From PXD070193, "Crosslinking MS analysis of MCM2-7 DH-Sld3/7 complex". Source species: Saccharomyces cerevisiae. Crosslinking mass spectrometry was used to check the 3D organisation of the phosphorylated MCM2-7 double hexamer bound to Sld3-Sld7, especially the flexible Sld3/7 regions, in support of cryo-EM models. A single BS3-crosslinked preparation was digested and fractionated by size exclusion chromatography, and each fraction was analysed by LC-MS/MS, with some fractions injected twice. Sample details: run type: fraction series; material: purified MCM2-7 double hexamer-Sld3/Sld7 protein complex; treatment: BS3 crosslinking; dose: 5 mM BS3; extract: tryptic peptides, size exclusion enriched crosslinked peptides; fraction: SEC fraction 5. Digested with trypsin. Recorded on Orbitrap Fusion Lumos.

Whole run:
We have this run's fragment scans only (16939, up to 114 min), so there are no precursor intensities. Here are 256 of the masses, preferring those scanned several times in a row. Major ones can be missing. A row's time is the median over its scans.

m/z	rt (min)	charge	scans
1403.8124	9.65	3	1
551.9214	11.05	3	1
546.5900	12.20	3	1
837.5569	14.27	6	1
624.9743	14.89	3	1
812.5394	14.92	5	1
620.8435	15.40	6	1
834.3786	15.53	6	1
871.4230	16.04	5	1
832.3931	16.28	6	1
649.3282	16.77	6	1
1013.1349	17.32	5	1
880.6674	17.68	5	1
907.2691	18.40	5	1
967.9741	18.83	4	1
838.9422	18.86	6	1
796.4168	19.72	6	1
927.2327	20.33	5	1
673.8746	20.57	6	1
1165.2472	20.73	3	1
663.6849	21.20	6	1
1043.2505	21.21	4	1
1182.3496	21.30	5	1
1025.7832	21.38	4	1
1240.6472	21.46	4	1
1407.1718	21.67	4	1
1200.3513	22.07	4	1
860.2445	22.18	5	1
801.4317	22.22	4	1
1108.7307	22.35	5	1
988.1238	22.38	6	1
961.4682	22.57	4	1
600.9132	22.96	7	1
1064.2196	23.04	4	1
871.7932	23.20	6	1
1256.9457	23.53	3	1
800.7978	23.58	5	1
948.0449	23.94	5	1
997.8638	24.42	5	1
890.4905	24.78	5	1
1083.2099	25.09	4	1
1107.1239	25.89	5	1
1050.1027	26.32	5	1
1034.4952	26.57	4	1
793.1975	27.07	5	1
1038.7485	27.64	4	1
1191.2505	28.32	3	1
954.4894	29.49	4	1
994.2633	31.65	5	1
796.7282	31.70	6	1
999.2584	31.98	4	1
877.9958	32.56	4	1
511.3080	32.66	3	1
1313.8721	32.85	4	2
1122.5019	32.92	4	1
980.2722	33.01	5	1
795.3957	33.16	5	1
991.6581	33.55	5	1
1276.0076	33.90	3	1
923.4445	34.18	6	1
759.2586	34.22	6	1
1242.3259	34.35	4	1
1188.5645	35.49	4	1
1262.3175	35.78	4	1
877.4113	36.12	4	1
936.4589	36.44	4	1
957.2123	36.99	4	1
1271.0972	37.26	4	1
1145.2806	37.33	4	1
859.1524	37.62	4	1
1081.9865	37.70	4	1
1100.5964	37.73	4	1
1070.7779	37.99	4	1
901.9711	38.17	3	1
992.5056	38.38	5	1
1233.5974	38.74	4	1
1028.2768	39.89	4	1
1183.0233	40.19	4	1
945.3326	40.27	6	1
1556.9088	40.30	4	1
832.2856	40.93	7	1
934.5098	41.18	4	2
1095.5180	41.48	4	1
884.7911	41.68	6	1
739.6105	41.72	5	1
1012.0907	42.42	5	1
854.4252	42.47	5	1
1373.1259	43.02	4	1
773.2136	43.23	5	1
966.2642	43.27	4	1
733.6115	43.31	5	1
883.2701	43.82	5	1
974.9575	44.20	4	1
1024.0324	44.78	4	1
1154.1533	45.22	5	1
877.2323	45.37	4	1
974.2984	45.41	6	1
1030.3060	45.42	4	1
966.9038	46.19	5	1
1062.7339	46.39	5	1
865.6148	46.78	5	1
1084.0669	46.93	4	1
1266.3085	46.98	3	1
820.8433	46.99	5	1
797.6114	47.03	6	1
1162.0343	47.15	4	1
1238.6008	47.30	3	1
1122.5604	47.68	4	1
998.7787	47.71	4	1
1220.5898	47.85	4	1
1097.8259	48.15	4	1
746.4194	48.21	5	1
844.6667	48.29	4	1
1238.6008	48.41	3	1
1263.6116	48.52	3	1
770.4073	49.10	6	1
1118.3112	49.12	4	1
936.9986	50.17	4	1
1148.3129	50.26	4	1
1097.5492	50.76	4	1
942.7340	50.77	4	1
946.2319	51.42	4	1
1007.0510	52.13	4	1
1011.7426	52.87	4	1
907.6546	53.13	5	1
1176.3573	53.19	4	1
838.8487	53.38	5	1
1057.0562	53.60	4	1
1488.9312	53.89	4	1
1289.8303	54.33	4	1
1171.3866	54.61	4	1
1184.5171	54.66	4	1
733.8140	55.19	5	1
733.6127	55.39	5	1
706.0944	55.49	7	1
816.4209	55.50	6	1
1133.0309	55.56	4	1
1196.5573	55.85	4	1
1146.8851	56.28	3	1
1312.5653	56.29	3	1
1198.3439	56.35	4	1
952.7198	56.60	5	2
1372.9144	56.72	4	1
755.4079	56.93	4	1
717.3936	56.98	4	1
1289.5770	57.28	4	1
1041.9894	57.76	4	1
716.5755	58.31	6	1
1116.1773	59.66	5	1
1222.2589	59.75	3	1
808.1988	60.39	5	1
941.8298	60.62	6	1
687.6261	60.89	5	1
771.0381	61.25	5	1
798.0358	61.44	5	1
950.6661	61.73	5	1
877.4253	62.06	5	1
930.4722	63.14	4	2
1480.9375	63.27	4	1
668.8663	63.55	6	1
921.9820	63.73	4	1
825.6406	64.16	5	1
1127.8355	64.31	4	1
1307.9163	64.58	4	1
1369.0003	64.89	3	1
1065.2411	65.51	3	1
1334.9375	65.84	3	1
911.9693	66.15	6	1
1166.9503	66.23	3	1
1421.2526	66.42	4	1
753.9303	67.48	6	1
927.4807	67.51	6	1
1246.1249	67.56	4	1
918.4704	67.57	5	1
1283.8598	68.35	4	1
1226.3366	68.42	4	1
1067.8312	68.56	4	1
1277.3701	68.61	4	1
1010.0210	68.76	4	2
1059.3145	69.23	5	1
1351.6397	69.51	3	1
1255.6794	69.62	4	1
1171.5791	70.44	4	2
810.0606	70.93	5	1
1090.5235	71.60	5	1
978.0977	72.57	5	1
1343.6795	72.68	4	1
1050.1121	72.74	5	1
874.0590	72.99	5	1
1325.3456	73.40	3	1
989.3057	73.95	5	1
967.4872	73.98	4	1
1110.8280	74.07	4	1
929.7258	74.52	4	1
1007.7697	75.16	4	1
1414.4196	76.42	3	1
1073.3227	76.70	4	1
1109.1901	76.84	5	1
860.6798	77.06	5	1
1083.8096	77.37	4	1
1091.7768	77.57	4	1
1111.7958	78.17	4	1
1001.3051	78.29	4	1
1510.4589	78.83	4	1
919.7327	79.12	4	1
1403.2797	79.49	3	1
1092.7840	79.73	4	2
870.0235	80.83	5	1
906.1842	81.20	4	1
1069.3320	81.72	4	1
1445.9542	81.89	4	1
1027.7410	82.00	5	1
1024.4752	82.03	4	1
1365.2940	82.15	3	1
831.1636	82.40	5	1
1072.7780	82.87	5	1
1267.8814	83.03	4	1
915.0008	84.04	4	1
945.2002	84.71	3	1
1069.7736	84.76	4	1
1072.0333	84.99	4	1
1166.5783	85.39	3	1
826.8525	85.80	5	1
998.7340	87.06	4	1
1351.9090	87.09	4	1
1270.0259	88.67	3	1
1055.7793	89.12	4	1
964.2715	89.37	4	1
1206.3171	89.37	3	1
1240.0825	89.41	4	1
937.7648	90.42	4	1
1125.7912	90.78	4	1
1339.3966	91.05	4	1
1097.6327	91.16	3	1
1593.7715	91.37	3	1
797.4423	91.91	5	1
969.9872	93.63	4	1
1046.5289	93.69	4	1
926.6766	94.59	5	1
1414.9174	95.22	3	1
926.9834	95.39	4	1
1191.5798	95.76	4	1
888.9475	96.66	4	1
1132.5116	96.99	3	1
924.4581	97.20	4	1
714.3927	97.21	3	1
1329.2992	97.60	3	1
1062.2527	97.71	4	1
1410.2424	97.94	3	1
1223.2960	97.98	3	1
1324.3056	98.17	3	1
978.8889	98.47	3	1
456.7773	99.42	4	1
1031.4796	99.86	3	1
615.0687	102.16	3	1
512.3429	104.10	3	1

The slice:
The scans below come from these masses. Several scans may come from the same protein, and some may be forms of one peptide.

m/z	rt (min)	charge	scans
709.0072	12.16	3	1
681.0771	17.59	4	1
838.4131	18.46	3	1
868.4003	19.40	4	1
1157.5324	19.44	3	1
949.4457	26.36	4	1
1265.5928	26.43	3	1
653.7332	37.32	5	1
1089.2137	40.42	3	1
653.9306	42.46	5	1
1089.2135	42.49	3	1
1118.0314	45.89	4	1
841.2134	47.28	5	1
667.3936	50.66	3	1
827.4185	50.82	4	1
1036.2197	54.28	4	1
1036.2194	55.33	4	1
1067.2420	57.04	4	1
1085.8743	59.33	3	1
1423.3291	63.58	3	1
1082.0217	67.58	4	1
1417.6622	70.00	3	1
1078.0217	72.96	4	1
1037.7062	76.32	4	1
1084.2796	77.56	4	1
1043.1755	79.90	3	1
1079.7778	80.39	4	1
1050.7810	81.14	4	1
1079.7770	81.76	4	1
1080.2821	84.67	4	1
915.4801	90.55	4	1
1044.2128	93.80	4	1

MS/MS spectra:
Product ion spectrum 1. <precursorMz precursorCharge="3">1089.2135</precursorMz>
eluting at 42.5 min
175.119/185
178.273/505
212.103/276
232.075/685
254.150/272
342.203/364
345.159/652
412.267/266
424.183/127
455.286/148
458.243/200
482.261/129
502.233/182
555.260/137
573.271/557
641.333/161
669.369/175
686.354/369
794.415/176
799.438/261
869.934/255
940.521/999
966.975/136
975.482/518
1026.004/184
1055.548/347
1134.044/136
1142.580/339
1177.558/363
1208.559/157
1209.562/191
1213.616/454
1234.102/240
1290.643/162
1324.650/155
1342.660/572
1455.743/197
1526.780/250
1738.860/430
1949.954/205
Best match: AC(cam)ILDILLSSETPNPDAIEASN(deam)GTIQEHKK (confidence 99%)
Protein: DNA replication regulator SLD3 (SLD3, P53135)
Fragment ions: internal-PN at 212.103, b2+ at 232.075, internal-ILD at 342.203, b3+ at 345.159, y3+ at 412.267, internal-PNPD at 424.183, internal-ILDI at 455.286, b4+ at 458.243, internal-C(cam)ILD at 502.233, b5-H2O+ at 555.260, b5+ at 573.271, y5+ at 669.369, b6+ at 686.354, b7+ at 799.438, y16++ at 869.934, y8+ at 940.521, y18-NH3++ at 966.975, y18++ at 975.482, y19++ at 1026.004, y9+ at 1055.548, y21++ at 1134.044, y10+ at 1142.580, y22++ at 1177.558, y11+ at 1213.616, y23++ at 1234.102, y24++ at 1290.643, y12-H2O+ at 1324.650, y12+ at 1342.660, y13+ at 1455.743, y14+ at 1526.780, y16+ at 1738.860, y18+ at 1949.954

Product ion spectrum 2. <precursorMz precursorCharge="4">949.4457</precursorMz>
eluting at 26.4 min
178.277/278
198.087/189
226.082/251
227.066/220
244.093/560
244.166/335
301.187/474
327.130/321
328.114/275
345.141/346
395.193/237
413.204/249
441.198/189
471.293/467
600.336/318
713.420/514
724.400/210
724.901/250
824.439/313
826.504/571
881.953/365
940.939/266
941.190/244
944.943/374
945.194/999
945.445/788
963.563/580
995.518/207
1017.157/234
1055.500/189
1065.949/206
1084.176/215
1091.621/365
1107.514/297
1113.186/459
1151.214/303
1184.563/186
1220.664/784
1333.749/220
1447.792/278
Best match: QDTLSSDATRNENEDENLDAENIEQHLLEK(ac)GPK (confidence 90%)
Protein: DNA replication licensing factor MCM7 (MCM7, P38132)
Fragment ions: b2-H2O+ at 226.082, b2-NH3+ at 227.066, b2+ at 244.093, y2+ at 244.166, y3+ at 301.187, b3-H2O+ at 327.130, b3-NH3+ at 328.114, b3+ at 345.141, b4-NH3+ at 441.198, y4+ at 471.293, y5+ at 600.336, y6+ at 713.420, y12++ at 724.400, y12++ isotope at 724.901, y14++ at 824.439, y7+ at 826.504, y15++ at 881.953, precursor-H2O++++ at 944.943, precursor-NH3++++ at 945.194, precursor-NH3++++ isotope at 945.445, y8+ at 963.563, y17++ at 995.518, b19-NH3++ at 1065.949, y28+++ at 1084.176, y9+ at 1091.621, y29+++ at 1113.186, y31+++ at 1184.563, y10+ at 1220.664, y11+ at 1333.749, y12+ at 1447.792

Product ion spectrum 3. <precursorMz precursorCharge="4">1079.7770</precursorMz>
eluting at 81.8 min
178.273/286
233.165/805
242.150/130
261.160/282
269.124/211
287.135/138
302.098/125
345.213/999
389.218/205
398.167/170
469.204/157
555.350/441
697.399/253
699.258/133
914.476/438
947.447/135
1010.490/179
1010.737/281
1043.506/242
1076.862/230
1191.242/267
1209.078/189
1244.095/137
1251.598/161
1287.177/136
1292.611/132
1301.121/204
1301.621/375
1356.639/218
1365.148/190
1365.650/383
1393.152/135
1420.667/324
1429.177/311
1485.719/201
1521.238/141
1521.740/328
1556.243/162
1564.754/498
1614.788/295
Best match: FLQGTQADDLVSAIQQNANH(ox)FTELFC(cam)RAID(-h2o)NNMPLPTK (confidence 15%) / FLQGTQADDLVSAIQQNANHFT(-h2o)ELFC(cam)RAIDNNM(ox)PLPTK (confidence 10%) / FLQGTQADDLVSAIQQNANHFTELFC(cam)RAID(-h2o)NNM(ox)PLPTK (confidence 5%)
The fragments leave the site open.
Protein: DNA replication licensing factor MCM7 (MCM7, P38132), if the peptide is right
Fragment ions, taking the likeliest candidate: a2+ at 233.165, internal-LQ at 242.150, b2+ at 261.160, internal-QGT-H2O at 269.124, internal-QGT at 287.135, internal-ADD at 302.098, y3+ at 345.213, b3+ at 389.218, y5+ at 555.350, y8+ at 914.476, y27+++ at 1043.506, y21++ at 1244.095, y22-NH3++ at 1292.611, y22++ at 1301.121, y22++ isotope at 1301.621, y23-NH3++ at 1356.639, y23++ at 1365.148, y23++ isotope at 1365.650, y24-NH3++ at 1420.667, y24++ at 1429.177, y25++ at 1485.719, y26++ at 1521.238, y26++ isotope at 1521.740, y27-NH3++ at 1556.243, y27++ at 1564.754

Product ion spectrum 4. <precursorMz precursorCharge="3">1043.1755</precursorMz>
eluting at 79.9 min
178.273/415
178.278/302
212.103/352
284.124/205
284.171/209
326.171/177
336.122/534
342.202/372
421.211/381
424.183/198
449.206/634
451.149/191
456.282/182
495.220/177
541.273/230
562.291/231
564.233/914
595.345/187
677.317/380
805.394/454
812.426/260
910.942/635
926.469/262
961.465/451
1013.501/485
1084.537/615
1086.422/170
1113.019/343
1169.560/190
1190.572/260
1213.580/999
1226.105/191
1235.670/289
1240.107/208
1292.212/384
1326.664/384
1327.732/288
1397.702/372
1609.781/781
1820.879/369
Best match: AC(triox)ILDILLSSETPNPDAIEASNGTIQEHK (confidence 85%)
Protein: DNA replication regulator SLD3 (SLD3, P53135)
Fragment ions: internal-PN at 212.103, internal-PDA at 284.124, y2+ at 284.171, b3+ at 336.122, internal-ILD at 342.202, a4+ at 421.211, internal-PNPD at 424.183, b4+ at 449.206, internal-PNPDA at 495.220, y4+ at 541.273, b5+ at 564.233, b6+ at 677.317, y15++ at 805.394, y7+ at 812.426, y17++ at 910.942, y8+ at 926.469, y18++ at 961.465, y9+ at 1013.501, y10+ at 1084.537, y21++ at 1113.019, y22++ at 1169.560, y11+ at 1213.580, y23++ at 1226.105, y12+ at 1326.664, y13+ at 1397.702, y15+ at 1609.781, y17+ at 1820.879

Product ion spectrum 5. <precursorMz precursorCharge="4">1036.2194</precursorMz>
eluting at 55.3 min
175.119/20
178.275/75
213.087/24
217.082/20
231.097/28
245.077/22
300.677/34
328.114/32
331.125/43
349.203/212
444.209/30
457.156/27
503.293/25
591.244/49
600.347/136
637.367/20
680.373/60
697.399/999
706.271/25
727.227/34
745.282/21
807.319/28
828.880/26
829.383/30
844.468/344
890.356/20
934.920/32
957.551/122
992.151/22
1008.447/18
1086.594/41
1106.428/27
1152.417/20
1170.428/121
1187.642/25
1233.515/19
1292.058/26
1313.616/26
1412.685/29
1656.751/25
Best match: SENLM(ox)DTTMDPPSSM(diox)NDALREVVEDETELFPPNLTR (confidence 20%) / SENLM(ox)DTTM(diox)DPPSSMNDALREVVEDETELFPPNLTR (confidence 15%)
The fragments leave the site open.
Protein: DNA replication licensing factor MCM7 (MCM7, P38132), if the peptide is right
Fragment ions, taking the likeliest candidate: y1+ at 175.119, internal-DP at 213.087, b2+ at 217.082, internal-ET at 231.097, internal-ED at 245.077, y5++ at 300.677, b3+ at 331.125, y6++ at 349.203, b4+ at 444.209, y4+ at 503.293, b5+ at 591.244, y5+ at 600.347, y6-NH3+ at 680.373, y6+ at 697.399, b6+ at 706.271, b7+ at 807.319, y7+ at 844.468, b8-H2O+ at 890.356, y8+ at 957.551, y9+ at 1086.594, y10+ at 1187.642, b22-NH3++ at 1233.515

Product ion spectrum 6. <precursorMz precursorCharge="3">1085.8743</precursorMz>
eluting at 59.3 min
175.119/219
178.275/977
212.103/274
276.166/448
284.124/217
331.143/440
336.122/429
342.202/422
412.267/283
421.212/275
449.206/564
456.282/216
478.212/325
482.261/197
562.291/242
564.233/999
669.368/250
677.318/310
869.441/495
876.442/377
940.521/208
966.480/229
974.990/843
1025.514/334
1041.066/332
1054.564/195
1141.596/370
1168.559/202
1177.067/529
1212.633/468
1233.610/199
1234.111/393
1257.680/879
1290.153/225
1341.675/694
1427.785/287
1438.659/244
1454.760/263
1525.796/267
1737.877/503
Compared with scan 4, this peptide measures about 128.10 Da heavier. Recurring here: scan 4's b3+, b4+, b5+ and b6+. Shifted by that mass: scan 4's y2+ to 412.267 (y3+ here), y4+ to 669.368 (y5+ here), y7+ to 940.521 (y8+ here), y8+ to 1054.564 (y9+ here), y9+ to 1141.596 (y10+ here).
Best match: AC(triox)ILDILLSSETPNPDAIEASNGTIQEHKK (confidence 85%)
Protein: DNA replication regulator SLD3 (SLD3, P53135)
Fragment ions: internal-PN at 212.103, internal-PDA at 284.124, b3+ at 336.122, internal-ILD at 342.202, y3+ at 412.267, a4+ at 421.212, b4+ at 449.206, y10-H2O++ at 562.291, b5+ at 564.233, y5+ at 669.368, b6+ at 677.318, y16++ at 869.441, y8+ at 940.521, y18-NH3++ at 966.480, y18++ at 974.990, y19++ at 1025.514, y9+ at 1054.564, y10+ at 1141.596, y22-NH3++ at 1168.559, y22++ at 1177.067, y11+ at 1212.633, y23++ at 1233.610, y23++ isotope at 1234.111, y24++ at 1290.153, y12+ at 1341.675, y13+ at 1454.760, y14+ at 1525.796, y16+ at 1737.877

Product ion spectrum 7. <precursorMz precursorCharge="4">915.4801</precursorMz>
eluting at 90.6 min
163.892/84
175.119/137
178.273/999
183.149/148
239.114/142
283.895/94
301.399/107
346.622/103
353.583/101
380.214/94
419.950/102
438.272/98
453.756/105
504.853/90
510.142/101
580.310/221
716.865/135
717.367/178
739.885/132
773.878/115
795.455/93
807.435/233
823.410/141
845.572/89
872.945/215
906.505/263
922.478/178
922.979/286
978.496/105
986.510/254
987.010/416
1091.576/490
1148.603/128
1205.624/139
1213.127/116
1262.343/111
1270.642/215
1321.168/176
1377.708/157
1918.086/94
Best match: HTLDIINVLTDQNPIQVVVDAITNTGPREDTTR (confidence 90%)
Protein: Small ribosomal subunit protein uS7 (RPS5, P26783)
Fragment ions: y1+ at 175.119, b2+ at 239.114, internal-PIQV at 438.272, b8++ at 453.756, b5+ at 580.310, y14++ at 773.878, b7+ at 807.435, y15++ at 823.410, y16++ at 872.945, b8+ at 906.505, y17++ at 922.478, y17++ isotope at 922.979, y18++ at 986.510, y18++ isotope at 987.010, y20++ at 1091.576, y21++ at 1148.603

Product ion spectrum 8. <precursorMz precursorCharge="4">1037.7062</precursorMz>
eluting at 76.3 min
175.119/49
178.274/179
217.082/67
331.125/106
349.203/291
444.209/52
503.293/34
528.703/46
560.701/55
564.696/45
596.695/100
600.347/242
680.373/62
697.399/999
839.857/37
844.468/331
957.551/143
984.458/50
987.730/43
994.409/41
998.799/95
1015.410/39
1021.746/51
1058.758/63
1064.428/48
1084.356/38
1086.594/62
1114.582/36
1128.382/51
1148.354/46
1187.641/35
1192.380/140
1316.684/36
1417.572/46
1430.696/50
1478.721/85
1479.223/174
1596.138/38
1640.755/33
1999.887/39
Best match: SENLMDTTM(ox)DPPSSMNDALREVVEDETELFPPNLTR + a calcium ion in place of two protons (+37.947 Da) (site open) (confidence 20%) / SENLM(ox)DTTMDPPSSMNDALREVVEDETELFPPNLTR with a calcium ion in place of two protons (+37.947 Da) (unlocalised) (confidence 20%)
The fragments leave the site open.
Protein: DNA replication licensing factor MCM7 (MCM7, P38132), if the peptide is right
Fragment ions, taking the likeliest candidate: y1+ at 175.119, b2+ at 217.082, b3+ at 331.125, y6++ at 349.203, b4+ at 444.209, y4+ at 503.293, y5+ at 600.347, y6-NH3+ at 680.373, y6+ at 697.399, y7+ at 844.468, y8+ at 957.551, y9+ at 1086.594, y19++ at 1114.582, b10-CH4SO+ at 1128.382, y10+ at 1187.641, b10+ at 1192.380, y11+ at 1316.684, y26++ at 1478.721, y26++ isotope at 1479.223, b28++ at 1596.138

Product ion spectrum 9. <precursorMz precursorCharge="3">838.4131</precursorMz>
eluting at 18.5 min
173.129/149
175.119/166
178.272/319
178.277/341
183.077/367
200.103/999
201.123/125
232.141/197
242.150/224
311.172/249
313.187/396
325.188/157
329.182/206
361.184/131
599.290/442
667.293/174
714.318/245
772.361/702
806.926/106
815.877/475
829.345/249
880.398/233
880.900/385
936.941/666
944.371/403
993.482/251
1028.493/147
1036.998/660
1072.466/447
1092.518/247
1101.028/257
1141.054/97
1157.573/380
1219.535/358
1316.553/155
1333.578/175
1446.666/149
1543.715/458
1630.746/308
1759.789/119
Best match: AQLQSIIESPLNFKDDDTHEGR (confidence 99%)
Protein: DNA replication regulator SLD3 (SLD3, P53135)
Fragment ions: internal-SI-CO at 173.129, y1+ at 175.119, b2-NH3+ at 183.077, b2+ at 200.103, internal-SI at 201.123, y2+ at 232.141, internal-QL at 242.150, internal-LQS-H2O at 311.172, b3+ at 313.187, internal-PLN at 325.188, internal-LQS at 329.182, y3+ at 361.184, y5+ at 599.290, y11++ at 667.293, y6+ at 714.318, y13++ at 772.361, y14++ at 815.877, y7+ at 829.345, y15++ at 880.398, y15++ isotope at 880.900, y16++ at 936.941, y8+ at 944.371, y17++ at 993.482, y18-NH3++ at 1028.493, y18++ at 1036.998, y9+ at 1072.466, y19-NH3++ at 1092.518, y19++ at 1101.028, y20++ at 1157.573, y10+ at 1219.535, y11-NH3+ at 1316.553, y11+ at 1333.578, y12+ at 1446.666, y13+ at 1543.715, y14+ at 1630.746, y15+ at 1759.789

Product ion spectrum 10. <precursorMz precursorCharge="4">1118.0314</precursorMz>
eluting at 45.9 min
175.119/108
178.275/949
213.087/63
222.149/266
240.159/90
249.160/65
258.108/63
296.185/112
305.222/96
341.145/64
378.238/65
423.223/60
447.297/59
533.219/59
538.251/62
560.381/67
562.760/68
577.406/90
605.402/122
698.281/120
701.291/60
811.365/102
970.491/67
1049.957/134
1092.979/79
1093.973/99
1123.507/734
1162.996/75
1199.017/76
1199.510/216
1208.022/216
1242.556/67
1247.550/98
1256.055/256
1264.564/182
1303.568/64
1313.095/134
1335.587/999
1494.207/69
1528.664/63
Best match: no confident match

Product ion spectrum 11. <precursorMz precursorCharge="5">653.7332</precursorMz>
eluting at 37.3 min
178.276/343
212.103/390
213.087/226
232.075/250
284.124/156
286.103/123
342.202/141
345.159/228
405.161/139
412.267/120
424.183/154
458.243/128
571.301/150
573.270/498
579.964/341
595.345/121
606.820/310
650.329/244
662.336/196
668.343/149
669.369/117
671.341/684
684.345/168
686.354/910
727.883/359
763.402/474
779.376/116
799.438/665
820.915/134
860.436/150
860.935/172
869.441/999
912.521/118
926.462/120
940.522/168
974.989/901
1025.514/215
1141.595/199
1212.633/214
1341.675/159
Against scan 1, the neutral mass is about 0.99 Da lighter. The peaks in common include that scan's b3+, b4+, b5+, b6+, b7+, y3+, y5+ and y8+. Shifted by that mass, divided by the ion's charge: scan 1's y10+ to 1141.595, y11+ to 1212.633, y12+ to 1341.675, y16++ to 869.441, y18++ to 974.989.
Best match: AC(cam)ILDILLSSETPNPDAIEASNGTIQEHKK (confidence 99%)
Protein: DNA replication regulator SLD3 (SLD3, P53135)
Fragment ions: internal-PN at 212.103, internal-PD at 213.087, b2+ at 232.075, internal-PDA at 284.124, internal-ILD at 342.202, b3+ at 345.159, internal-SSET at 405.161, y3+ at 412.267, internal-PNPD at 424.183, b4+ at 458.243, y10++ at 571.301, b5+ at 573.270, y16+++ at 579.964, y11++ at 606.820, y18+++ at 650.329, y12-H2O++ at 662.336, b6-H2O+ at 668.343, y5+ at 669.369, y12++ at 671.341, b6+ at 686.354, y13++ at 727.883, y14++ at 763.402, b7+ at 799.438, y15++ at 820.915, y24+++ at 860.436, y16-NH3++ at 860.935, y16++ at 869.441, b8+ at 912.521, y17++ at 926.462, y8+ at 940.522, y18++ at 974.989, y19++ at 1025.514, y10+ at 1141.595, y11+ at 1212.633, y12+ at 1341.675

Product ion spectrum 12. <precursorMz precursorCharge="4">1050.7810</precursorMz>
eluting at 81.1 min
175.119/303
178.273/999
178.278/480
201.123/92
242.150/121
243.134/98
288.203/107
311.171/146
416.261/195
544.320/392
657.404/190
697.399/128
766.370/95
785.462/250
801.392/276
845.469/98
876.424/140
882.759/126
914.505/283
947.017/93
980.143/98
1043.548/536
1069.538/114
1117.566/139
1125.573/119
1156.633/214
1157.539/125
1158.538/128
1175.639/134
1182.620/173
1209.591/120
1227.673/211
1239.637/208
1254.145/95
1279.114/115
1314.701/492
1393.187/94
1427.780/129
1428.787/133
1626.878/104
Best match: QS(ph)LEASLAETEGRYC(cam)VQLSQIQAQISALEEQLQQIR via the M+2 peak (confidence 40%) / QSLEAS(ph)LAETEGRYC(cam)VQLSQIQAQISALEEQLQQIR via the M+2 peak (confidence 25%) / QSLEASLAETEGRYC(cam)VQLS(ph)QIQAQISALEEQLQQIR via the M+2 peak (confidence 15%)
The fragments leave the site open.
Fragment ions, taking the likeliest candidate: y1+ at 175.119, internal-SL at 201.123, internal-QL at 242.150, internal-LE at 243.134, y2+ at 288.203, b3-H3PO4+ at 311.171, y3+ at 416.261, y4+ at 544.320, y5+ at 657.404, y6+ at 785.462, y7+ at 914.505, y8+ at 1043.548, y9+ at 1156.633, y10+ at 1227.673, y11+ at 1314.701, y12+ at 1427.780, y12+ isotope at 1428.787, y14+ at 1626.878

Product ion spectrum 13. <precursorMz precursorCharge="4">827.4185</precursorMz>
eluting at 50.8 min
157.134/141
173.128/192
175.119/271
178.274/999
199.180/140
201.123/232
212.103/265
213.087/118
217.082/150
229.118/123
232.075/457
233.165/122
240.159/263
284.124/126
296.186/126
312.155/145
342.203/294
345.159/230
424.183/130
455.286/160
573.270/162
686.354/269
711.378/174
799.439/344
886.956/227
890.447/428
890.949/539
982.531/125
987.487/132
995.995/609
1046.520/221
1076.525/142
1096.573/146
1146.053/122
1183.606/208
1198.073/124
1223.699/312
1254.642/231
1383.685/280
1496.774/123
Against scan 11, the neutral mass is about 42.02 Da heavier. Shared peaks include that scan's b2+, b3+, b5+, b6+ and b7+. Shifted by that mass: that scan's y5+ to 711.378, y8+ to 982.531, y10+ to 1183.606, y11+ to 1254.642, y12+ to 1383.685.
Best match: AC(cam)ILDILLSSETPNPDAIEASNGTIQEHK(ac)K (confidence 85%)
Protein: DNA replication regulator SLD3 (SLD3, P53135)
Fragment ions: internal-LS-CO at 173.128, internal-LS at 201.123, internal-PN at 212.103, internal-PD at 213.087, internal-SE at 217.082, internal-LD at 229.118, b2+ at 232.075, internal-PDA at 284.124, internal-ILD at 342.203, b3+ at 345.159, internal-PNPD at 424.183, internal-ILDI at 455.286, b5+ at 573.270, b6+ at 686.354, y5+ at 711.378, b7+ at 799.439, y16++ at 890.447, y16++ isotope at 890.949, y8+ at 982.531, y18-NH3++ at 987.487, y18++ at 995.995, y19++ at 1046.520, y9+ at 1096.573, y21-NH3++ at 1146.053, y10+ at 1183.606, y22++ at 1198.073, y11+ at 1254.642, y12+ at 1383.685, y13+ at 1496.774

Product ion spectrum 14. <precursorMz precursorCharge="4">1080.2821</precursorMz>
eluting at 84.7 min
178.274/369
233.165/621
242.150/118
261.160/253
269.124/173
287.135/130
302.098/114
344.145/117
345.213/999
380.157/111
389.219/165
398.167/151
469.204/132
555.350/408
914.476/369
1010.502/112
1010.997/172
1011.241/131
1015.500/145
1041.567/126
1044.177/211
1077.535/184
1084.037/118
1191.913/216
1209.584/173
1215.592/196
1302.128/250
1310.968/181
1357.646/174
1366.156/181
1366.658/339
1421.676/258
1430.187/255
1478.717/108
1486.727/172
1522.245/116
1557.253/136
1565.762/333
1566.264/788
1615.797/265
Best match: FLQGTQADDLVSAIQQNANHFTELFC(cam)RAIDNNMPLPTK (confidence 90%)
Protein: DNA replication licensing factor MCM7 (MCM7, P38132)
Fragment ions: a2+ at 233.165, internal-LQ at 242.150, b2+ at 261.160, internal-QGT-H2O at 269.124, internal-QGT at 287.135, internal-ADD at 302.098, internal-DDL at 344.145, y3+ at 345.213, b3+ at 389.219, y5+ at 555.350, y8+ at 914.476, y17++ at 1010.502, y17++ isotope at 1010.997, y27+++ at 1044.177, y18++ at 1084.037, y20++ at 1209.584, y22++ at 1302.128, b36+++ at 1357.646, y23++ at 1366.156, y23++ isotope at 1366.658, y24-NH3++ at 1421.676, y24++ at 1430.187, y25++ at 1486.727, y26++ at 1522.245, y27-NH3++ at 1557.253, y27++ at 1565.762, y27++ isotope at 1566.264

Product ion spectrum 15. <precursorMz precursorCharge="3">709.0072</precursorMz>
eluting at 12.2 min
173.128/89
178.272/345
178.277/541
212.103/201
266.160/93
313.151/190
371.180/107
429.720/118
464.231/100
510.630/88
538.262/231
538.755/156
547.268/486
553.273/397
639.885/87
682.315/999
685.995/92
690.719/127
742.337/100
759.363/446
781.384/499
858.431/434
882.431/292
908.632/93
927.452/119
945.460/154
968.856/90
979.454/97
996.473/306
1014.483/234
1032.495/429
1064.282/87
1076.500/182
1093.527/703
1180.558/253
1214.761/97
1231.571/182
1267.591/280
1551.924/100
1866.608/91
Best match: KVNDSTNVSSPNTVETYNR (confidence 99%)
Protein: DNA replication regulator SLD3 (SLD3, P53135)
Fragment ions: internal-PN at 212.103, internal-PNT at 313.151, b7-H2O++ at 371.180, b8++ at 429.720, b9-H2O++ at 464.231, y9-H2O++ at 538.262, y9-NH3++ at 538.755, y9++ at 547.268, y4+ at 553.273, y5+ at 682.315, b7-NH3+ at 742.337, b7+ at 759.363, y6+ at 781.384, b8+ at 858.431, y7+ at 882.431, b9-H2O+ at 927.452, b9+ at 945.460, y8-NH3+ at 979.454, y8+ at 996.473, b10-H2O+ at 1014.483, b10+ at 1032.495, y9-NH3+ at 1076.500, y9+ at 1093.527, y10+ at 1180.558, y11+ at 1267.591

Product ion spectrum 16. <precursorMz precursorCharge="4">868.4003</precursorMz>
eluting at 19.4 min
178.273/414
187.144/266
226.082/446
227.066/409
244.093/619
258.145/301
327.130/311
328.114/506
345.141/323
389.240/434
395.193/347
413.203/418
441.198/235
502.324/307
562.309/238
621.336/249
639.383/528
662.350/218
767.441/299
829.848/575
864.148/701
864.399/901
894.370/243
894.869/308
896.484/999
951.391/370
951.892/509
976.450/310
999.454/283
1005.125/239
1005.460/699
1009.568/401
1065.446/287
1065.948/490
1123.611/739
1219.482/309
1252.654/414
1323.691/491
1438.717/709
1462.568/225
Relative to scan 2, the neutral mass is about 324.18 Da lighter. Recurring here: that scan's b2+ and b3+. Moved by the same mass: that scan's y6+ to 389.240 (y3+ here), y7+ to 502.324 (y4+ here), y8+ to 639.383 (y5+ here), y9+ to 767.441 (y6+ here), y10+ to 896.484 (y7+ here).
Best match: QDTLSSDATRNENEDENLDAENIEQHLLEK (confidence 90%)
Protein: DNA replication licensing factor MCM7 (MCM7, P38132)
Fragment ions: b2-H2O+ at 226.082, b2-NH3+ at 227.066, b2+ at 244.093, y2-H2O+ at 258.145, b3-H2O+ at 327.130, b3-NH3+ at 328.114, b3+ at 345.141, y3+ at 389.240, b4-NH3+ at 441.198, y4+ at 502.324, y9++ at 562.309, y5+ at 639.383, y11++ at 662.350, y6+ at 767.441, b15-H2O++ at 829.848, precursor-NH3++++ at 864.148, precursor-NH3++++ isotope at 864.399, b16-H2O++ at 894.370, b16-NH3++ at 894.869, y7+ at 896.484, b17-H2O++ at 951.391, b17-NH3++ at 951.892, y26+++ at 1005.125, y26+++ isotope at 1005.460, y8+ at 1009.568, b19-H2O++ at 1065.446, b19-NH3++ at 1065.948, y9+ at 1123.611, y10+ at 1252.654, y11+ at 1323.691, y12+ at 1438.717

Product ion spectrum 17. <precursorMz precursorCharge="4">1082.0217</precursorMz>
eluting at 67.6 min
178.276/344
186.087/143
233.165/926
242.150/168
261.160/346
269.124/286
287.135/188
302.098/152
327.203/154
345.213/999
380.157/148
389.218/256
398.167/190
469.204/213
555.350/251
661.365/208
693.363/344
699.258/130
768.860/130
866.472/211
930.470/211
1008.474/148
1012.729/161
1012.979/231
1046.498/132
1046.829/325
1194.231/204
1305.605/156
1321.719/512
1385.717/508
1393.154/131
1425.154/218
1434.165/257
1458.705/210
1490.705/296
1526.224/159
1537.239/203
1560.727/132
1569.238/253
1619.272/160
Best match: FLQGTQADDLVSAIQQNANHFTELFC(triox)RAIDNNM(ox)PLPTK (confidence 35%)
Protein: DNA replication licensing factor MCM7 (MCM7, P38132), if the peptide is right
Fragment ions: internal-QG at 186.087, a2+ at 233.165, internal-LQ at 242.150, b2+ at 261.160, internal-QGT-H2O at 269.124, internal-QGT at 287.135, internal-ADD at 302.098, y3-H2O+ at 327.203, y3+ at 345.213, b3+ at 389.218, y5+ at 555.350, y12-CH4SO++ at 661.365, y12++ at 693.363, y13++ at 768.860, y8-CH4SO+ at 866.472, y8+ at 930.470, y27+++ at 1046.498, y27+++ isotope at 1046.829, y22++ at 1305.605, y12-CH4SO+ at 1321.719, y12+ at 1385.717, y24-NH3++ at 1425.154, y27-CH4SO++ at 1537.239, y27-NH3++ at 1560.727, y27++ at 1569.238

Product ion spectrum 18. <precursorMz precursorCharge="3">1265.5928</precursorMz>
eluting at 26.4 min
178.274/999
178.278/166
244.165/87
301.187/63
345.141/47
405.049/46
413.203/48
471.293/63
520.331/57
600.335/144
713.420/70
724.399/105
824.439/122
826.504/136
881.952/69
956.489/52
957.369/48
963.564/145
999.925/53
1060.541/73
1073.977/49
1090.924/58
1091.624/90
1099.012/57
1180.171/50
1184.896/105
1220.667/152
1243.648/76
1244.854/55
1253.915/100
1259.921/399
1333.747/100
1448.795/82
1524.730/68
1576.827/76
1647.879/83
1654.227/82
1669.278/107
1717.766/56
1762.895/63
Same neutral mass as scan 2, at another charge and at about the same time. Shared peaks include that scan's y7+, y8+, y9+, y10+, y11+, y12++, y14++ and y15++.
Best match: QDTLSSDATRNENEDENLDAENIEQHLLEK(ac)GPK (confidence 90%)
Protein: DNA replication licensing factor MCM7 (MCM7, P38132)
Fragment ions: y2+ at 244.165, y3+ at 301.187, b3+ at 345.141, y4+ at 471.293, y5+ at 600.335, y6+ at 713.420, y12++ at 724.399, y14++ at 824.439, y7+ at 826.504, y15++ at 881.952, y8+ at 963.564, y9+ at 1091.624, y10+ at 1220.667, precursor-NH3+++ at 1259.921, y11+ at 1333.747, y26++ at 1524.730, y13+ at 1576.827, y14+ at 1647.879, b29-NH3++ at 1654.227, y29++ at 1669.278, y15+ at 1762.895

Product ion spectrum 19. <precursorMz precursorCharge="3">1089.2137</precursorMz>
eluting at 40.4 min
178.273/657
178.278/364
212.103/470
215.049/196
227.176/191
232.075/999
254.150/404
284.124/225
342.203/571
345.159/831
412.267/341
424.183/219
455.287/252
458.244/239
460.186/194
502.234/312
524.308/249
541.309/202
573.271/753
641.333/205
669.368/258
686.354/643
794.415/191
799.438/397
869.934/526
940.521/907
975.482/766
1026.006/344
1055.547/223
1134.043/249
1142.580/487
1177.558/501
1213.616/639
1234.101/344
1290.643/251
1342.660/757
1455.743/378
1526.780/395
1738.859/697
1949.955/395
Same precursor as scan 1, but 2 min earlier. Recurring here: that scan's y16++, y18+, y18++, y19++, y21++, y22++, y23++ and y24++.
Best match: AC(cam)ILDILLSSETPNPDAIEASN(deam)GTIQEHKK (confidence 99%)
Protein: DNA replication regulator SLD3 (SLD3, P53135)
Fragment ions: internal-PN at 212.103, internal-IL at 227.176, b2+ at 232.075, internal-PDA at 284.124, internal-ILD at 342.203, b3+ at 345.159, y3+ at 412.267, internal-PNPD at 424.183, internal-ILDI at 455.287, b4+ at 458.244, internal-C(cam)ILD at 502.234, y4+ at 541.309, b5+ at 573.271, y5+ at 669.368, b6+ at 686.354, b7+ at 799.438, y16++ at 869.934, y8+ at 940.521, y18++ at 975.482, y19++ at 1026.006, y9+ at 1055.547, y21++ at 1134.043, y10+ at 1142.580, y22++ at 1177.558, y11+ at 1213.616, y23++ at 1234.101, y24++ at 1290.643, y12+ at 1342.660, y13+ at 1455.743, y14+ at 1526.780, y16+ at 1738.859, y18+ at 1949.955

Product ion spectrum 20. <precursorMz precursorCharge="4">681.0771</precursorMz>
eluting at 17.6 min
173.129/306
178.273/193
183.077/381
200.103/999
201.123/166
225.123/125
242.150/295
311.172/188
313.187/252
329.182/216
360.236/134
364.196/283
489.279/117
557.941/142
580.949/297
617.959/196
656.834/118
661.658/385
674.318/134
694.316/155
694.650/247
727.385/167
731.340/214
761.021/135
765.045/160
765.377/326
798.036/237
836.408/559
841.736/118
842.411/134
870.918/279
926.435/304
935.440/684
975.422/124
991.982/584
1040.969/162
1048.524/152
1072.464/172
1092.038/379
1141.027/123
Against scan 9, the neutral mass is about 208.06 Da heavier. Shared peaks include that scan's b2+ and b3+. Shifted by that mass, divided by the ion's charge: that scan's y16++ to 1040.969 (y17++ here), y18++ to 1141.027 (y19++ here).
Best match: AQLQSIIES(ph)PLNFKDDDTHEGRK (confidence 99%)
Protein: DNA replication regulator SLD3 (SLD3, P53135)
Fragment ions: internal-SI-CO at 173.129, b2-NH3+ at 183.077, b2+ at 200.103, internal-SI at 201.123, internal-QL at 242.150, internal-LQS-H2O at 311.172, b3+ at 313.187, internal-LQS at 329.182, y3+ at 360.236, y6++ at 364.196, y4+ at 489.279, y14+++ at 557.941, y11++ at 674.318, y17+++ at 694.316, y17+++ isotope at 694.650, y6+ at 727.385, y12++ at 731.340, y19+++ at 761.021, y14++ at 836.408, y7+ at 842.411, y15-H3PO4++ at 870.918, y16-H3PO4++ at 935.440, y16-H2O++ at 975.422, y17-H3PO4++ at 991.982, y17++ at 1040.969, y18-H3PO4++ at 1048.524, y9+ at 1072.464, y19-H3PO4++ at 1092.038, y19++ at 1141.027

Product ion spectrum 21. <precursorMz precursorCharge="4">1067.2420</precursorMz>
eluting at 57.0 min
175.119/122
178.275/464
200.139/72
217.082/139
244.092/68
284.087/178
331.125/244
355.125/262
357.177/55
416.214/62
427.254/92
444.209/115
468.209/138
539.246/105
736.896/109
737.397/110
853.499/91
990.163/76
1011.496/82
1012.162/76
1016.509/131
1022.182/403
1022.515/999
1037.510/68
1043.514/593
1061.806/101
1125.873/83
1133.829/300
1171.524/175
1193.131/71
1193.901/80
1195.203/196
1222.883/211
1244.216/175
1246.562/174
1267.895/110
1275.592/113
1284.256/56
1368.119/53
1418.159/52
Best match: SENLMDTTM(ox)DPPSSMNDALREVVEDETELFPPNLTRR (confidence 15%) / SENLMDTTMDPPSSM(ox)NDALREVVEDETELFPPNLTRR (confidence 15%) / SENLM(ox)DTTMDPPSSMNDALREVVEDETELFPPNLTRR (confidence 10%)
The fragments leave the site open.
Protein: DNA replication licensing factor MCM7 (MCM7, P38132), if the peptide is right
Fragment ions, taking the likeliest candidate: y1+ at 175.119, b2+ at 217.082, b3+ at 331.125, internal-ENL at 357.177, a4+ at 416.214, y7++ at 427.254, b4+ at 444.209, y12++ at 736.896, y12++ isotope at 737.397, y7+ at 853.499, y17++ at 1022.515

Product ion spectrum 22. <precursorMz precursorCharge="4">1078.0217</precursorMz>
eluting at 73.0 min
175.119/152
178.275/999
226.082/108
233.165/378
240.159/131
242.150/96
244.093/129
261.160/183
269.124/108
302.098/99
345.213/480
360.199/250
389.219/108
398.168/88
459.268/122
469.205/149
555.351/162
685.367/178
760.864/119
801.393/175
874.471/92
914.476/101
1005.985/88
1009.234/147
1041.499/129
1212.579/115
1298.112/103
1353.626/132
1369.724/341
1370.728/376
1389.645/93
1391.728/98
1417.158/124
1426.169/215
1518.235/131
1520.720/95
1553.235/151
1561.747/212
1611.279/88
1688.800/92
Best match: FLQGTQADDLVSAIQQNANHFTELFC(triox)RAIDNNMPLPTK (confidence 35%)
Protein: DNA replication licensing factor MCM7 (MCM7, P38132), if the peptide is right
Fragment ions: a2+ at 233.165, b2+ at 261.160, internal-ADD at 302.098, y3+ at 345.213, b3+ at 389.219, y5+ at 555.351, y12++ at 685.367, y13++ at 760.864, y8+ at 914.476, y17++ at 1005.985, y12+ at 1369.724, y12+ isotope at 1370.728, y24-NH3++ at 1417.158, y13+ at 1520.720

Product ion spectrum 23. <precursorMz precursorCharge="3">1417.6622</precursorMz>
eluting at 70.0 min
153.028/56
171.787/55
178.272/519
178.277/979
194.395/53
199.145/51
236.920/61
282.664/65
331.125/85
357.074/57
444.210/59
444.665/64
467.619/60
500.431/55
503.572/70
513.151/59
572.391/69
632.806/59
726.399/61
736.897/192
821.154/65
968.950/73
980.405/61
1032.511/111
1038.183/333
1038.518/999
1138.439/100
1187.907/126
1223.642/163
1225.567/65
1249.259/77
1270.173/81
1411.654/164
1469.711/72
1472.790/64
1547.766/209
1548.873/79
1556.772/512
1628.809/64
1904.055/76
Best match: SENLMDTTMDPPSSMNDALREVVEDETELFPPNLTRR via the M+1 peak (confidence 60%)
Protein: DNA replication licensing factor MCM7 (MCM7, P38132), if the peptide is right
Fragment ions: b3+ at 331.125, b4+ at 444.210, y12++ at 736.897, b10+ at 1138.439, precursor-NH3+++ at 1411.654, y12+ at 1472.790, y27-H2O++ at 1547.766, y27++ at 1556.772

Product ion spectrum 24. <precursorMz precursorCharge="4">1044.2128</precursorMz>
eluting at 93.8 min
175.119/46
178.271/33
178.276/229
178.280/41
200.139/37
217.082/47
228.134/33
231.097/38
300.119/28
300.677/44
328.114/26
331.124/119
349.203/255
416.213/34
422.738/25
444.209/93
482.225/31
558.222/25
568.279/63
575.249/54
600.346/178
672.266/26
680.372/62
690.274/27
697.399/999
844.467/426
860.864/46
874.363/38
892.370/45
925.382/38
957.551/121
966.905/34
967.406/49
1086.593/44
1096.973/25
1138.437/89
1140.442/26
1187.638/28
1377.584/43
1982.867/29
Best match: SENLMDTTMDPPSS(ph)MNDALREVVEDETELFPPNLTR (confidence 45%) / SENLMDTTMDPPS(ph)SMNDALREVVEDETELFPPNLTR (confidence 45%)
The fragments leave the site open.
Protein: DNA replication licensing factor MCM7 (MCM7, P38132)
Fragment ions, taking the likeliest candidate: y1+ at 175.119, internal-NL-CO at 200.139, b2+ at 217.082, internal-NL at 228.134, internal-ET at 231.097, y5++ at 300.677, b3+ at 331.124, y6++ at 349.203, a4+ at 416.213, y7++ at 422.738, b4+ at 444.209, b5-NH3+ at 558.222, b5+ at 575.249, y5+ at 600.346, b6-H2O+ at 672.266, y6-NH3+ at 680.372, b6+ at 690.274, y6+ at 697.399, y7+ at 844.467, b8-H2O+ at 874.363, b8+ at 892.370, y8+ at 957.551, y9+ at 1086.593, b10+ at 1138.437, y10+ at 1187.638

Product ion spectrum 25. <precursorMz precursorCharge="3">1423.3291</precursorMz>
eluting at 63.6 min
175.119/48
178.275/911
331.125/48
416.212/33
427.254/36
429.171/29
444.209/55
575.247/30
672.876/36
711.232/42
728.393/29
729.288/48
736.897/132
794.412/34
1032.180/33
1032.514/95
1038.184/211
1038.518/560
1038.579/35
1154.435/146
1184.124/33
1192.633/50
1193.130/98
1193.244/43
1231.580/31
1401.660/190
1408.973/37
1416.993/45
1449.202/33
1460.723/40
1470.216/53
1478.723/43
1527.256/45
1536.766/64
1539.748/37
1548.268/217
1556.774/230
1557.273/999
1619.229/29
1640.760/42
Best match: SENLMDTTM(ox)DPPSSMNDALREVVEDETELFPPNLTRR via the M+2 peak (confidence 80%) / SENLM(ox)DTTMDPPSSMNDALREVVEDETELFPPNLTRR via the M+2 peak (confidence 5%)
The fragments leave the site open.
Protein: DNA replication licensing factor MCM7 (MCM7, P38132)
Fragment ions, taking the likeliest candidate: y1+ at 175.119, b3+ at 331.125, a4+ at 416.212, y7++ at 427.254, b4+ at 444.209, b5+ at 575.247, y12++ at 736.897, y13++ at 794.412, b10+ at 1154.435, y20-NH3++ at 1184.124, y20++ at 1192.633, y20++ isotope at 1193.130, precursor-NH3+++ at 1416.993, y27-NH3++ at 1548.268, y27++ at 1556.774, y27++ isotope at 1557.273

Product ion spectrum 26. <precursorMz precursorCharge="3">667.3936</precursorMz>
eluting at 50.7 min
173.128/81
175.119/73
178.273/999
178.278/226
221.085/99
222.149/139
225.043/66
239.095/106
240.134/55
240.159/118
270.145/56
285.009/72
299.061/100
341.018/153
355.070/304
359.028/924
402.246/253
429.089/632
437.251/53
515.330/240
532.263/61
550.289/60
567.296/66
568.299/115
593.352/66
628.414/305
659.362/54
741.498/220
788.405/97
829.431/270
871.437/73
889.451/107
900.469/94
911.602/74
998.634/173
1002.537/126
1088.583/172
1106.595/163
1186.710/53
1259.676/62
Best match: RLQFNETLSK(ac)LILGGLR (confidence 90%)
Protein: Mitochondrial morphogenesis protein SLD7 (SLD7, Q08457)
Fragment ions: y1+ at 175.119, y4+ at 402.246, y5+ at 515.330, y6+ at 628.414, b5+ at 659.362, y7+ at 741.498, b6+ at 788.405, b7-H2O+ at 871.437, b7+ at 889.451, y8+ at 911.602, y9+ at 998.634, b8+ at 1002.537, b10+ at 1259.676

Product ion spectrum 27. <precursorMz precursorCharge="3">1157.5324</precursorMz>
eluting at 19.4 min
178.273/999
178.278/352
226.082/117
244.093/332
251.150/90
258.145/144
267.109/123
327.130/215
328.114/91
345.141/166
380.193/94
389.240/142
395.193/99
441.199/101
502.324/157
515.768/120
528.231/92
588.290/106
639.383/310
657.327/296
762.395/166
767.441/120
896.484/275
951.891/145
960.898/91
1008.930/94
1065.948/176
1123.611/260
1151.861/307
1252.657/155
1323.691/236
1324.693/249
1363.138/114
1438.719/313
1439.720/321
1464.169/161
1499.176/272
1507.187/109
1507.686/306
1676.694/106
The same neutral mass as scan 16, at another charge and at about the same time. Shared peaks include that scan's y4+, y5+, y6+, y7+, y9+, y10+, y11+ and y12+.
Best match: QDTLSSDATRNENEDENLDAENIEQHLLEK (confidence 90%)
Protein: DNA replication licensing factor MCM7 (MCM7, P38132)
Fragment ions: b2-H2O+ at 226.082, b2+ at 244.093, internal-HL at 251.150, y2-H2O+ at 258.145, b3-H2O+ at 327.130, b3-NH3+ at 328.114, b3+ at 345.141, y3+ at 389.240, b4-NH3+ at 441.199, y4+ at 502.324, b5-NH3+ at 528.231, y5+ at 639.383, y6+ at 767.441, y7+ at 896.484, b17-NH3++ at 951.891, b19-NH3++ at 1065.948, y9+ at 1123.611, precursor-NH3+++ at 1151.861, y10+ at 1252.657, y11+ at 1323.691, y11+ isotope at 1324.693, y12+ at 1438.719, y12+ isotope at 1439.720, y26++ at 1507.187, y26++ isotope at 1507.686, b15+ at 1676.694

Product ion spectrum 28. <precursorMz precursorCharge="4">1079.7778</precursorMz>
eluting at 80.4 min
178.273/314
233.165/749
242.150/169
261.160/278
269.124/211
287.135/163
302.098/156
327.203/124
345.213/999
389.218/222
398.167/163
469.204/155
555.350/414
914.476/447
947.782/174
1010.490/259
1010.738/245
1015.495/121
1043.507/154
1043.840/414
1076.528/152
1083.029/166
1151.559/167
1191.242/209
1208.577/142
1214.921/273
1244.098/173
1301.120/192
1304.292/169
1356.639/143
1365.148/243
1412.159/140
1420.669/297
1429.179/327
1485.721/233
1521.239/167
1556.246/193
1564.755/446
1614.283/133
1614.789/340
Best match: FLQGTQADDLVSAIQQNANHFT(-h2o)ELFC(cam)RAIDNNM(ox)PLPTK (confidence 20%) / FLQGTQADDLVSAIQQNANHFTELFC(cam)RAID(-h2o)NNM(ox)PLPTK (confidence 10%) / FLQGTQADDLVSAIQQNANHFTE(-h2o)LFC(cam)RAIDNNM(ox)PLPTK (confidence 5%)
The fragments leave the site open.
Protein: DNA replication licensing factor MCM7 (MCM7, P38132), if the peptide is right
Fragment ions, taking the likeliest candidate: a2+ at 233.165, internal-LQ at 242.150, b2+ at 261.160, internal-QGT-H2O at 269.124, internal-QGT at 287.135, internal-ADD at 302.098, y3-H2O+ at 327.203, y3+ at 345.213, b3+ at 389.218, y5+ at 555.350, y27+++ at 1043.507, y27+++ isotope at 1043.840, b20++ at 1076.528, y18++ at 1083.029, y19++ at 1151.559, y20++ at 1208.577, y21++ at 1244.098, y22++ at 1301.120, y23-NH3++ at 1356.639, y23++ at 1365.148, y24-NH3++ at 1420.669, y24++ at 1429.179, y25++ at 1485.721, y26++ at 1521.239, y27-NH3++ at 1556.246, y27++ at 1564.755, y28++ at 1614.283, y28++ isotope at 1614.789

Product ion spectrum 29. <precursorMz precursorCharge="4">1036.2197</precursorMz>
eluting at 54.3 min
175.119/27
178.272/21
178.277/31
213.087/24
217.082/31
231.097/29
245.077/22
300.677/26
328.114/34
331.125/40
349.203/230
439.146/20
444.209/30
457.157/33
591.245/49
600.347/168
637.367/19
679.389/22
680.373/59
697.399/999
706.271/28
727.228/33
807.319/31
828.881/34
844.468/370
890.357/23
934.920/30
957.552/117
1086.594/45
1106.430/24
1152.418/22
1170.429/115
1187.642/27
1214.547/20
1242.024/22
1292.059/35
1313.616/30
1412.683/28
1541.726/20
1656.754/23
Best match: SENLM(ox)DTTMDPPSSM(diox)NDALREVVEDETELFPPNLTR (confidence 20%) / SENLM(ox)DTTM(diox)DPPSSMNDALREVVEDETELFPPNLTR (confidence 15%)
The fragments leave the site open.
Protein: DNA replication licensing factor MCM7 (MCM7, P38132), if the peptide is right
Fragment ions, taking the likeliest candidate: y1+ at 175.119, internal-DP at 213.087, b2+ at 217.082, internal-ET at 231.097, internal-ED at 245.077, y5++ at 300.677, b3+ at 331.125, y6++ at 349.203, b4+ at 444.209, b5+ at 591.245, y5+ at 600.347, y6-H2O+ at 679.389, y6-NH3+ at 680.373, y6+ at 697.399, b6+ at 706.271, b7+ at 807.319, y7+ at 844.468, b8-H2O+ at 890.357, y8+ at 957.552, y9+ at 1086.594, y10+ at 1187.642, b22++ at 1242.024

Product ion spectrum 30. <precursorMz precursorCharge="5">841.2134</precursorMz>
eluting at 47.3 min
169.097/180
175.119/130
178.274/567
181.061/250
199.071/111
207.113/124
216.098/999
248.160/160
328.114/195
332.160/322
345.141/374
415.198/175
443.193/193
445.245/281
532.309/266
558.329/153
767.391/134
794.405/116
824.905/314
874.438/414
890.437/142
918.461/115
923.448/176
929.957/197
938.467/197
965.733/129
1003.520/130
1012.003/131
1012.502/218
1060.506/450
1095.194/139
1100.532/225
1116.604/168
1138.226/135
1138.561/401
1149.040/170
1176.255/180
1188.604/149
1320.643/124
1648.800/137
Best match: SQEPAYLIIFRENTELNC(cam)FQVDLTMKHEFDGQVTK via the M+1 peak (confidence 95%)
Protein: Mitochondrial morphogenesis protein SLD7 (SLD7, Q08457)
Fragment ions: internal-PA at 169.097, b2-NH3+ at 199.071, b2+ at 216.098, y2+ at 248.160, b3-NH3+ at 328.114, internal-PAY at 332.160, b3+ at 345.141, internal-PAYL at 445.245, y5+ at 532.309, internal-PAYLI at 558.329, y13++ at 767.391, y7+ at 794.405, y14++ at 824.905, y15++ at 874.438, y8+ at 923.448, y16-NH3++ at 929.957, y16++ at 938.467, y17++ at 1012.003, y17++ isotope at 1012.502, y9+ at 1060.506, y27+++ at 1100.532, y28+++ at 1138.226, y28+++ isotope at 1138.561, y19++ at 1149.040, y10+ at 1188.604, y14+ at 1648.800

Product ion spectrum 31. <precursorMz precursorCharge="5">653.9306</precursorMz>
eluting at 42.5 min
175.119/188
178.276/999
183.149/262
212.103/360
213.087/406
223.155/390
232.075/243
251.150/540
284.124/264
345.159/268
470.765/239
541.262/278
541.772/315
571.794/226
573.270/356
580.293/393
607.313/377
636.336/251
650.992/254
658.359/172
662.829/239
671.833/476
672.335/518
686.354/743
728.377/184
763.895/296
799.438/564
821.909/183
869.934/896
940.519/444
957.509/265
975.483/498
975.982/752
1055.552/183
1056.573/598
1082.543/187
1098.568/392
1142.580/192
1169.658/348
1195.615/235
The same neutral mass as scan 1, in a different charge state and at about the same time. Recurring here: scan 1's b5+, b6+, b7+, y8+, y9+, y10+, y16++ and y18++.
Best match: AC(cam)ILDILLSSETPNPDAIEASN(deam)GTIQEHKK (confidence 90%)
Protein: DNA replication regulator SLD3 (SLD3, P53135)
Fragment ions: internal-PN at 212.103, internal-PD at 213.087, b2+ at 232.075, internal-PDA at 284.124, b3+ at 345.159, y8++ at 470.765, y10++ at 571.794, b5+ at 573.270, y16+++ at 580.293, y11++ at 607.313, a6+ at 658.359, y12-H2O++ at 662.829, y12++ at 671.833, y12++ isotope at 672.335, b6+ at 686.354, y13++ at 728.377, y14++ at 763.895, b7+ at 799.438, y16++ at 869.934, y8+ at 940.519, y18++ at 975.483, y18++ isotope at 975.982, y9+ at 1055.552, y10+ at 1142.580, y11-H2O+ at 1195.615

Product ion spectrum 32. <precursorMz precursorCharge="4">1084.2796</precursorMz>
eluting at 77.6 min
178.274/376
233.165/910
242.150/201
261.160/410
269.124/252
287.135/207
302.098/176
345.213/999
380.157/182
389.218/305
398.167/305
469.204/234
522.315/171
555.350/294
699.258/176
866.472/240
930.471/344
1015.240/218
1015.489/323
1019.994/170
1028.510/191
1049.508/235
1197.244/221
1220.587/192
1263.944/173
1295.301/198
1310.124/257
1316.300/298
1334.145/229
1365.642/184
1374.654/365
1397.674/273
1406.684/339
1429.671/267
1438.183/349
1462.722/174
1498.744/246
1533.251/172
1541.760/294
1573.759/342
Relative to scan 14, this peptide measures about 15.99 Da heavier. Recurring here: that scan's b2+, b3+, y3+ and y5+. Shifted by that mass, divided by the ion's charge: that scan's y8+ to 930.471, y22++ to 1310.124, y24++ to 1438.183, y27++ to 1573.759, y27+++ to 1049.508.
Best match: FLQGTQADDLVSAIQQNANHFTELFC(cam)RAIDNNM(ox)PLPTK (confidence 60%)
Protein: DNA replication licensing factor MCM7 (MCM7, P38132), if the peptide is right
Fragment ions: a2+ at 233.165, internal-LQ at 242.150, b2+ at 261.160, internal-QGT-H2O at 269.124, internal-QGT at 287.135, internal-ADD at 302.098, y3+ at 345.213, b3+ at 389.218, y5+ at 555.350, y8-CH4SO+ at 866.472, y8+ at 930.471, y27+++ at 1049.508, y32+++ at 1220.587, y22++ at 1310.124, y23-NH3++ at 1365.642, y24-NH3++ at 1429.671, y24++ at 1438.183, y27-CH4SO++ at 1541.760, y27++ at 1573.759

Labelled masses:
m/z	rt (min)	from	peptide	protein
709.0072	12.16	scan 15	KVNDSTNVSSPNTVETYNR	SLD3
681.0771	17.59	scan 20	AQLQSIIES(ph)PLNFKDDDTHEGRK	SLD3
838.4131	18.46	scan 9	AQLQSIIESPLNFKDDDTHEGR	SLD3
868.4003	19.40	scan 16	QDTLSSDATRNENEDENLDAENIEQHLLEK	MCM7
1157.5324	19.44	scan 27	QDTLSSDATRNENEDENLDAENIEQHLLEK	MCM7
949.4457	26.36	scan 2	QDTLSSDATRNENEDENLDAENIEQHLLEK(ac)GPK	MCM7
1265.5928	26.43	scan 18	QDTLSSDATRNENEDENLDAENIEQHLLEK(ac)GPK	MCM7
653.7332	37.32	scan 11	AC(cam)ILDILLSSETPNPDAIEASNGTIQEHKK	SLD3
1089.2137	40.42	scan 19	AC(cam)ILDILLSSETPNPDAIEASN(deam)GTIQEHKK	SLD3
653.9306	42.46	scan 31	AC(cam)ILDILLSSETPNPDAIEASN(deam)GTIQEHKK	SLD3
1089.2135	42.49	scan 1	AC(cam)ILDILLSSETPNPDAIEASN(deam)GTIQEHKK	SLD3
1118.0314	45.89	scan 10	unknown	-
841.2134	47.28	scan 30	SQEPAYLIIFRENTELNC(cam)FQVDLTMKHEFDGQVTK via the M+1 peak	SLD7
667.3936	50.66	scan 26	RLQFNETLSK(ac)LILGGLR	SLD7
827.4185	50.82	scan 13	AC(cam)ILDILLSSETPNPDAIEASNGTIQEHK(ac)K	SLD3
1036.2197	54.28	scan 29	SENLM(ox)DTTMDPPSSM(diox)NDALREVVEDETELFPPNLTR (only a guess)	MCM7, if the peptide is right
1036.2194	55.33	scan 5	SENLM(ox)DTTMDPPSSM(diox)NDALREVVEDETELFPPNLTR (only a guess)	MCM7, if the peptide is right
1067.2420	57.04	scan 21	SENLMDTTM(ox)DPPSSMNDALREVVEDETELFPPNLTRR (only a guess)	MCM7, if the peptide is right
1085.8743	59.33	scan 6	AC(triox)ILDILLSSETPNPDAIEASNGTIQEHKK	SLD3
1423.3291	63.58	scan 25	SENLMDTTM(ox)DPPSSMNDALREVVEDETELFPPNLTRR via the M+2 peak (site uncertain)	MCM7
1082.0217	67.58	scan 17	FLQGTQADDLVSAIQQNANHFTELFC(triox)RAIDNNM(ox)PLPTK (only a guess)	MCM7, if the peptide is right
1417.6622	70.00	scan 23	SENLMDTTMDPPSSMNDALREVVEDETELFPPNLTRR via the M+1 peak (uncertain)	MCM7, if the peptide is right
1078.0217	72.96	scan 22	FLQGTQADDLVSAIQQNANHFTELFC(triox)RAIDNNMPLPTK (only a guess)	MCM7, if the peptide is right
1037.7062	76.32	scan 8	SENLMDTTM(ox)DPPSSMNDALREVVEDETELFPPNLTR and a calcium ion in place of two protons (+37.947 Da), position not fixed by the fragments (only a guess)	MCM7, if the peptide is right
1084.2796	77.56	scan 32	FLQGTQADDLVSAIQQNANHFTELFC(cam)RAIDNNM(ox)PLPTK (uncertain)	MCM7, if the peptide is right
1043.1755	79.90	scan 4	AC(triox)ILDILLSSETPNPDAIEASNGTIQEHK	SLD3
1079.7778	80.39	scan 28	FLQGTQADDLVSAIQQNANHFT(-h2o)ELFC(cam)RAIDNNM(ox)PLPTK (only a guess)	MCM7, if the peptide is right
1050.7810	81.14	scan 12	QS(ph)LEASLAETEGRYC(cam)VQLSQIQAQISALEEQLQQIR via the M+2 peak (only a guess)	-
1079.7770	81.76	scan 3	FLQGTQADDLVSAIQQNANH(ox)FTELFC(cam)RAID(-h2o)NNMPLPTK (only a guess)	MCM7, if the peptide is right
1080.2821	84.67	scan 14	FLQGTQADDLVSAIQQNANHFTELFC(cam)RAIDNNMPLPTK	MCM7
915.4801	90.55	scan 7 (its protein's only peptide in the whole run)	HTLDIINVLTDQNPIQVVVDAITNTGPREDTTR	RPS5 (rests on one peptide)
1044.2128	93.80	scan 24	SENLMDTTMDPPSS(ph)MNDALREVVEDETELFPPNLTR (site uncertain)	MCM7

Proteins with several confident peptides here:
- Scans 1, 4, 6, 9, 11, 13, 15, 19, 20 and 31: 5 peptides of DNA replication regulator SLD3 (SLD3, P53135). These scans cover residues 350-379, 430-448 and 614-636 of its 668 residues.
- Scans 2, 14, 16, 18, 24, 25 and 27: 5 peptides of DNA replication licensing factor MCM7 (MCM7, P38132). These scans cover residues 30-62, 93-130 and 163-199 of its 845 residues. Scans 3, 5, 8, 17, 21, 22, 23, 28, 29 and 32 may belong here too.
- Scans 26 and 30: 2 peptides of Mitochondrial morphogenesis protein SLD7 (SLD7, Q08457). These scans cover residues 101-135 and 181-197 of its 257 residues.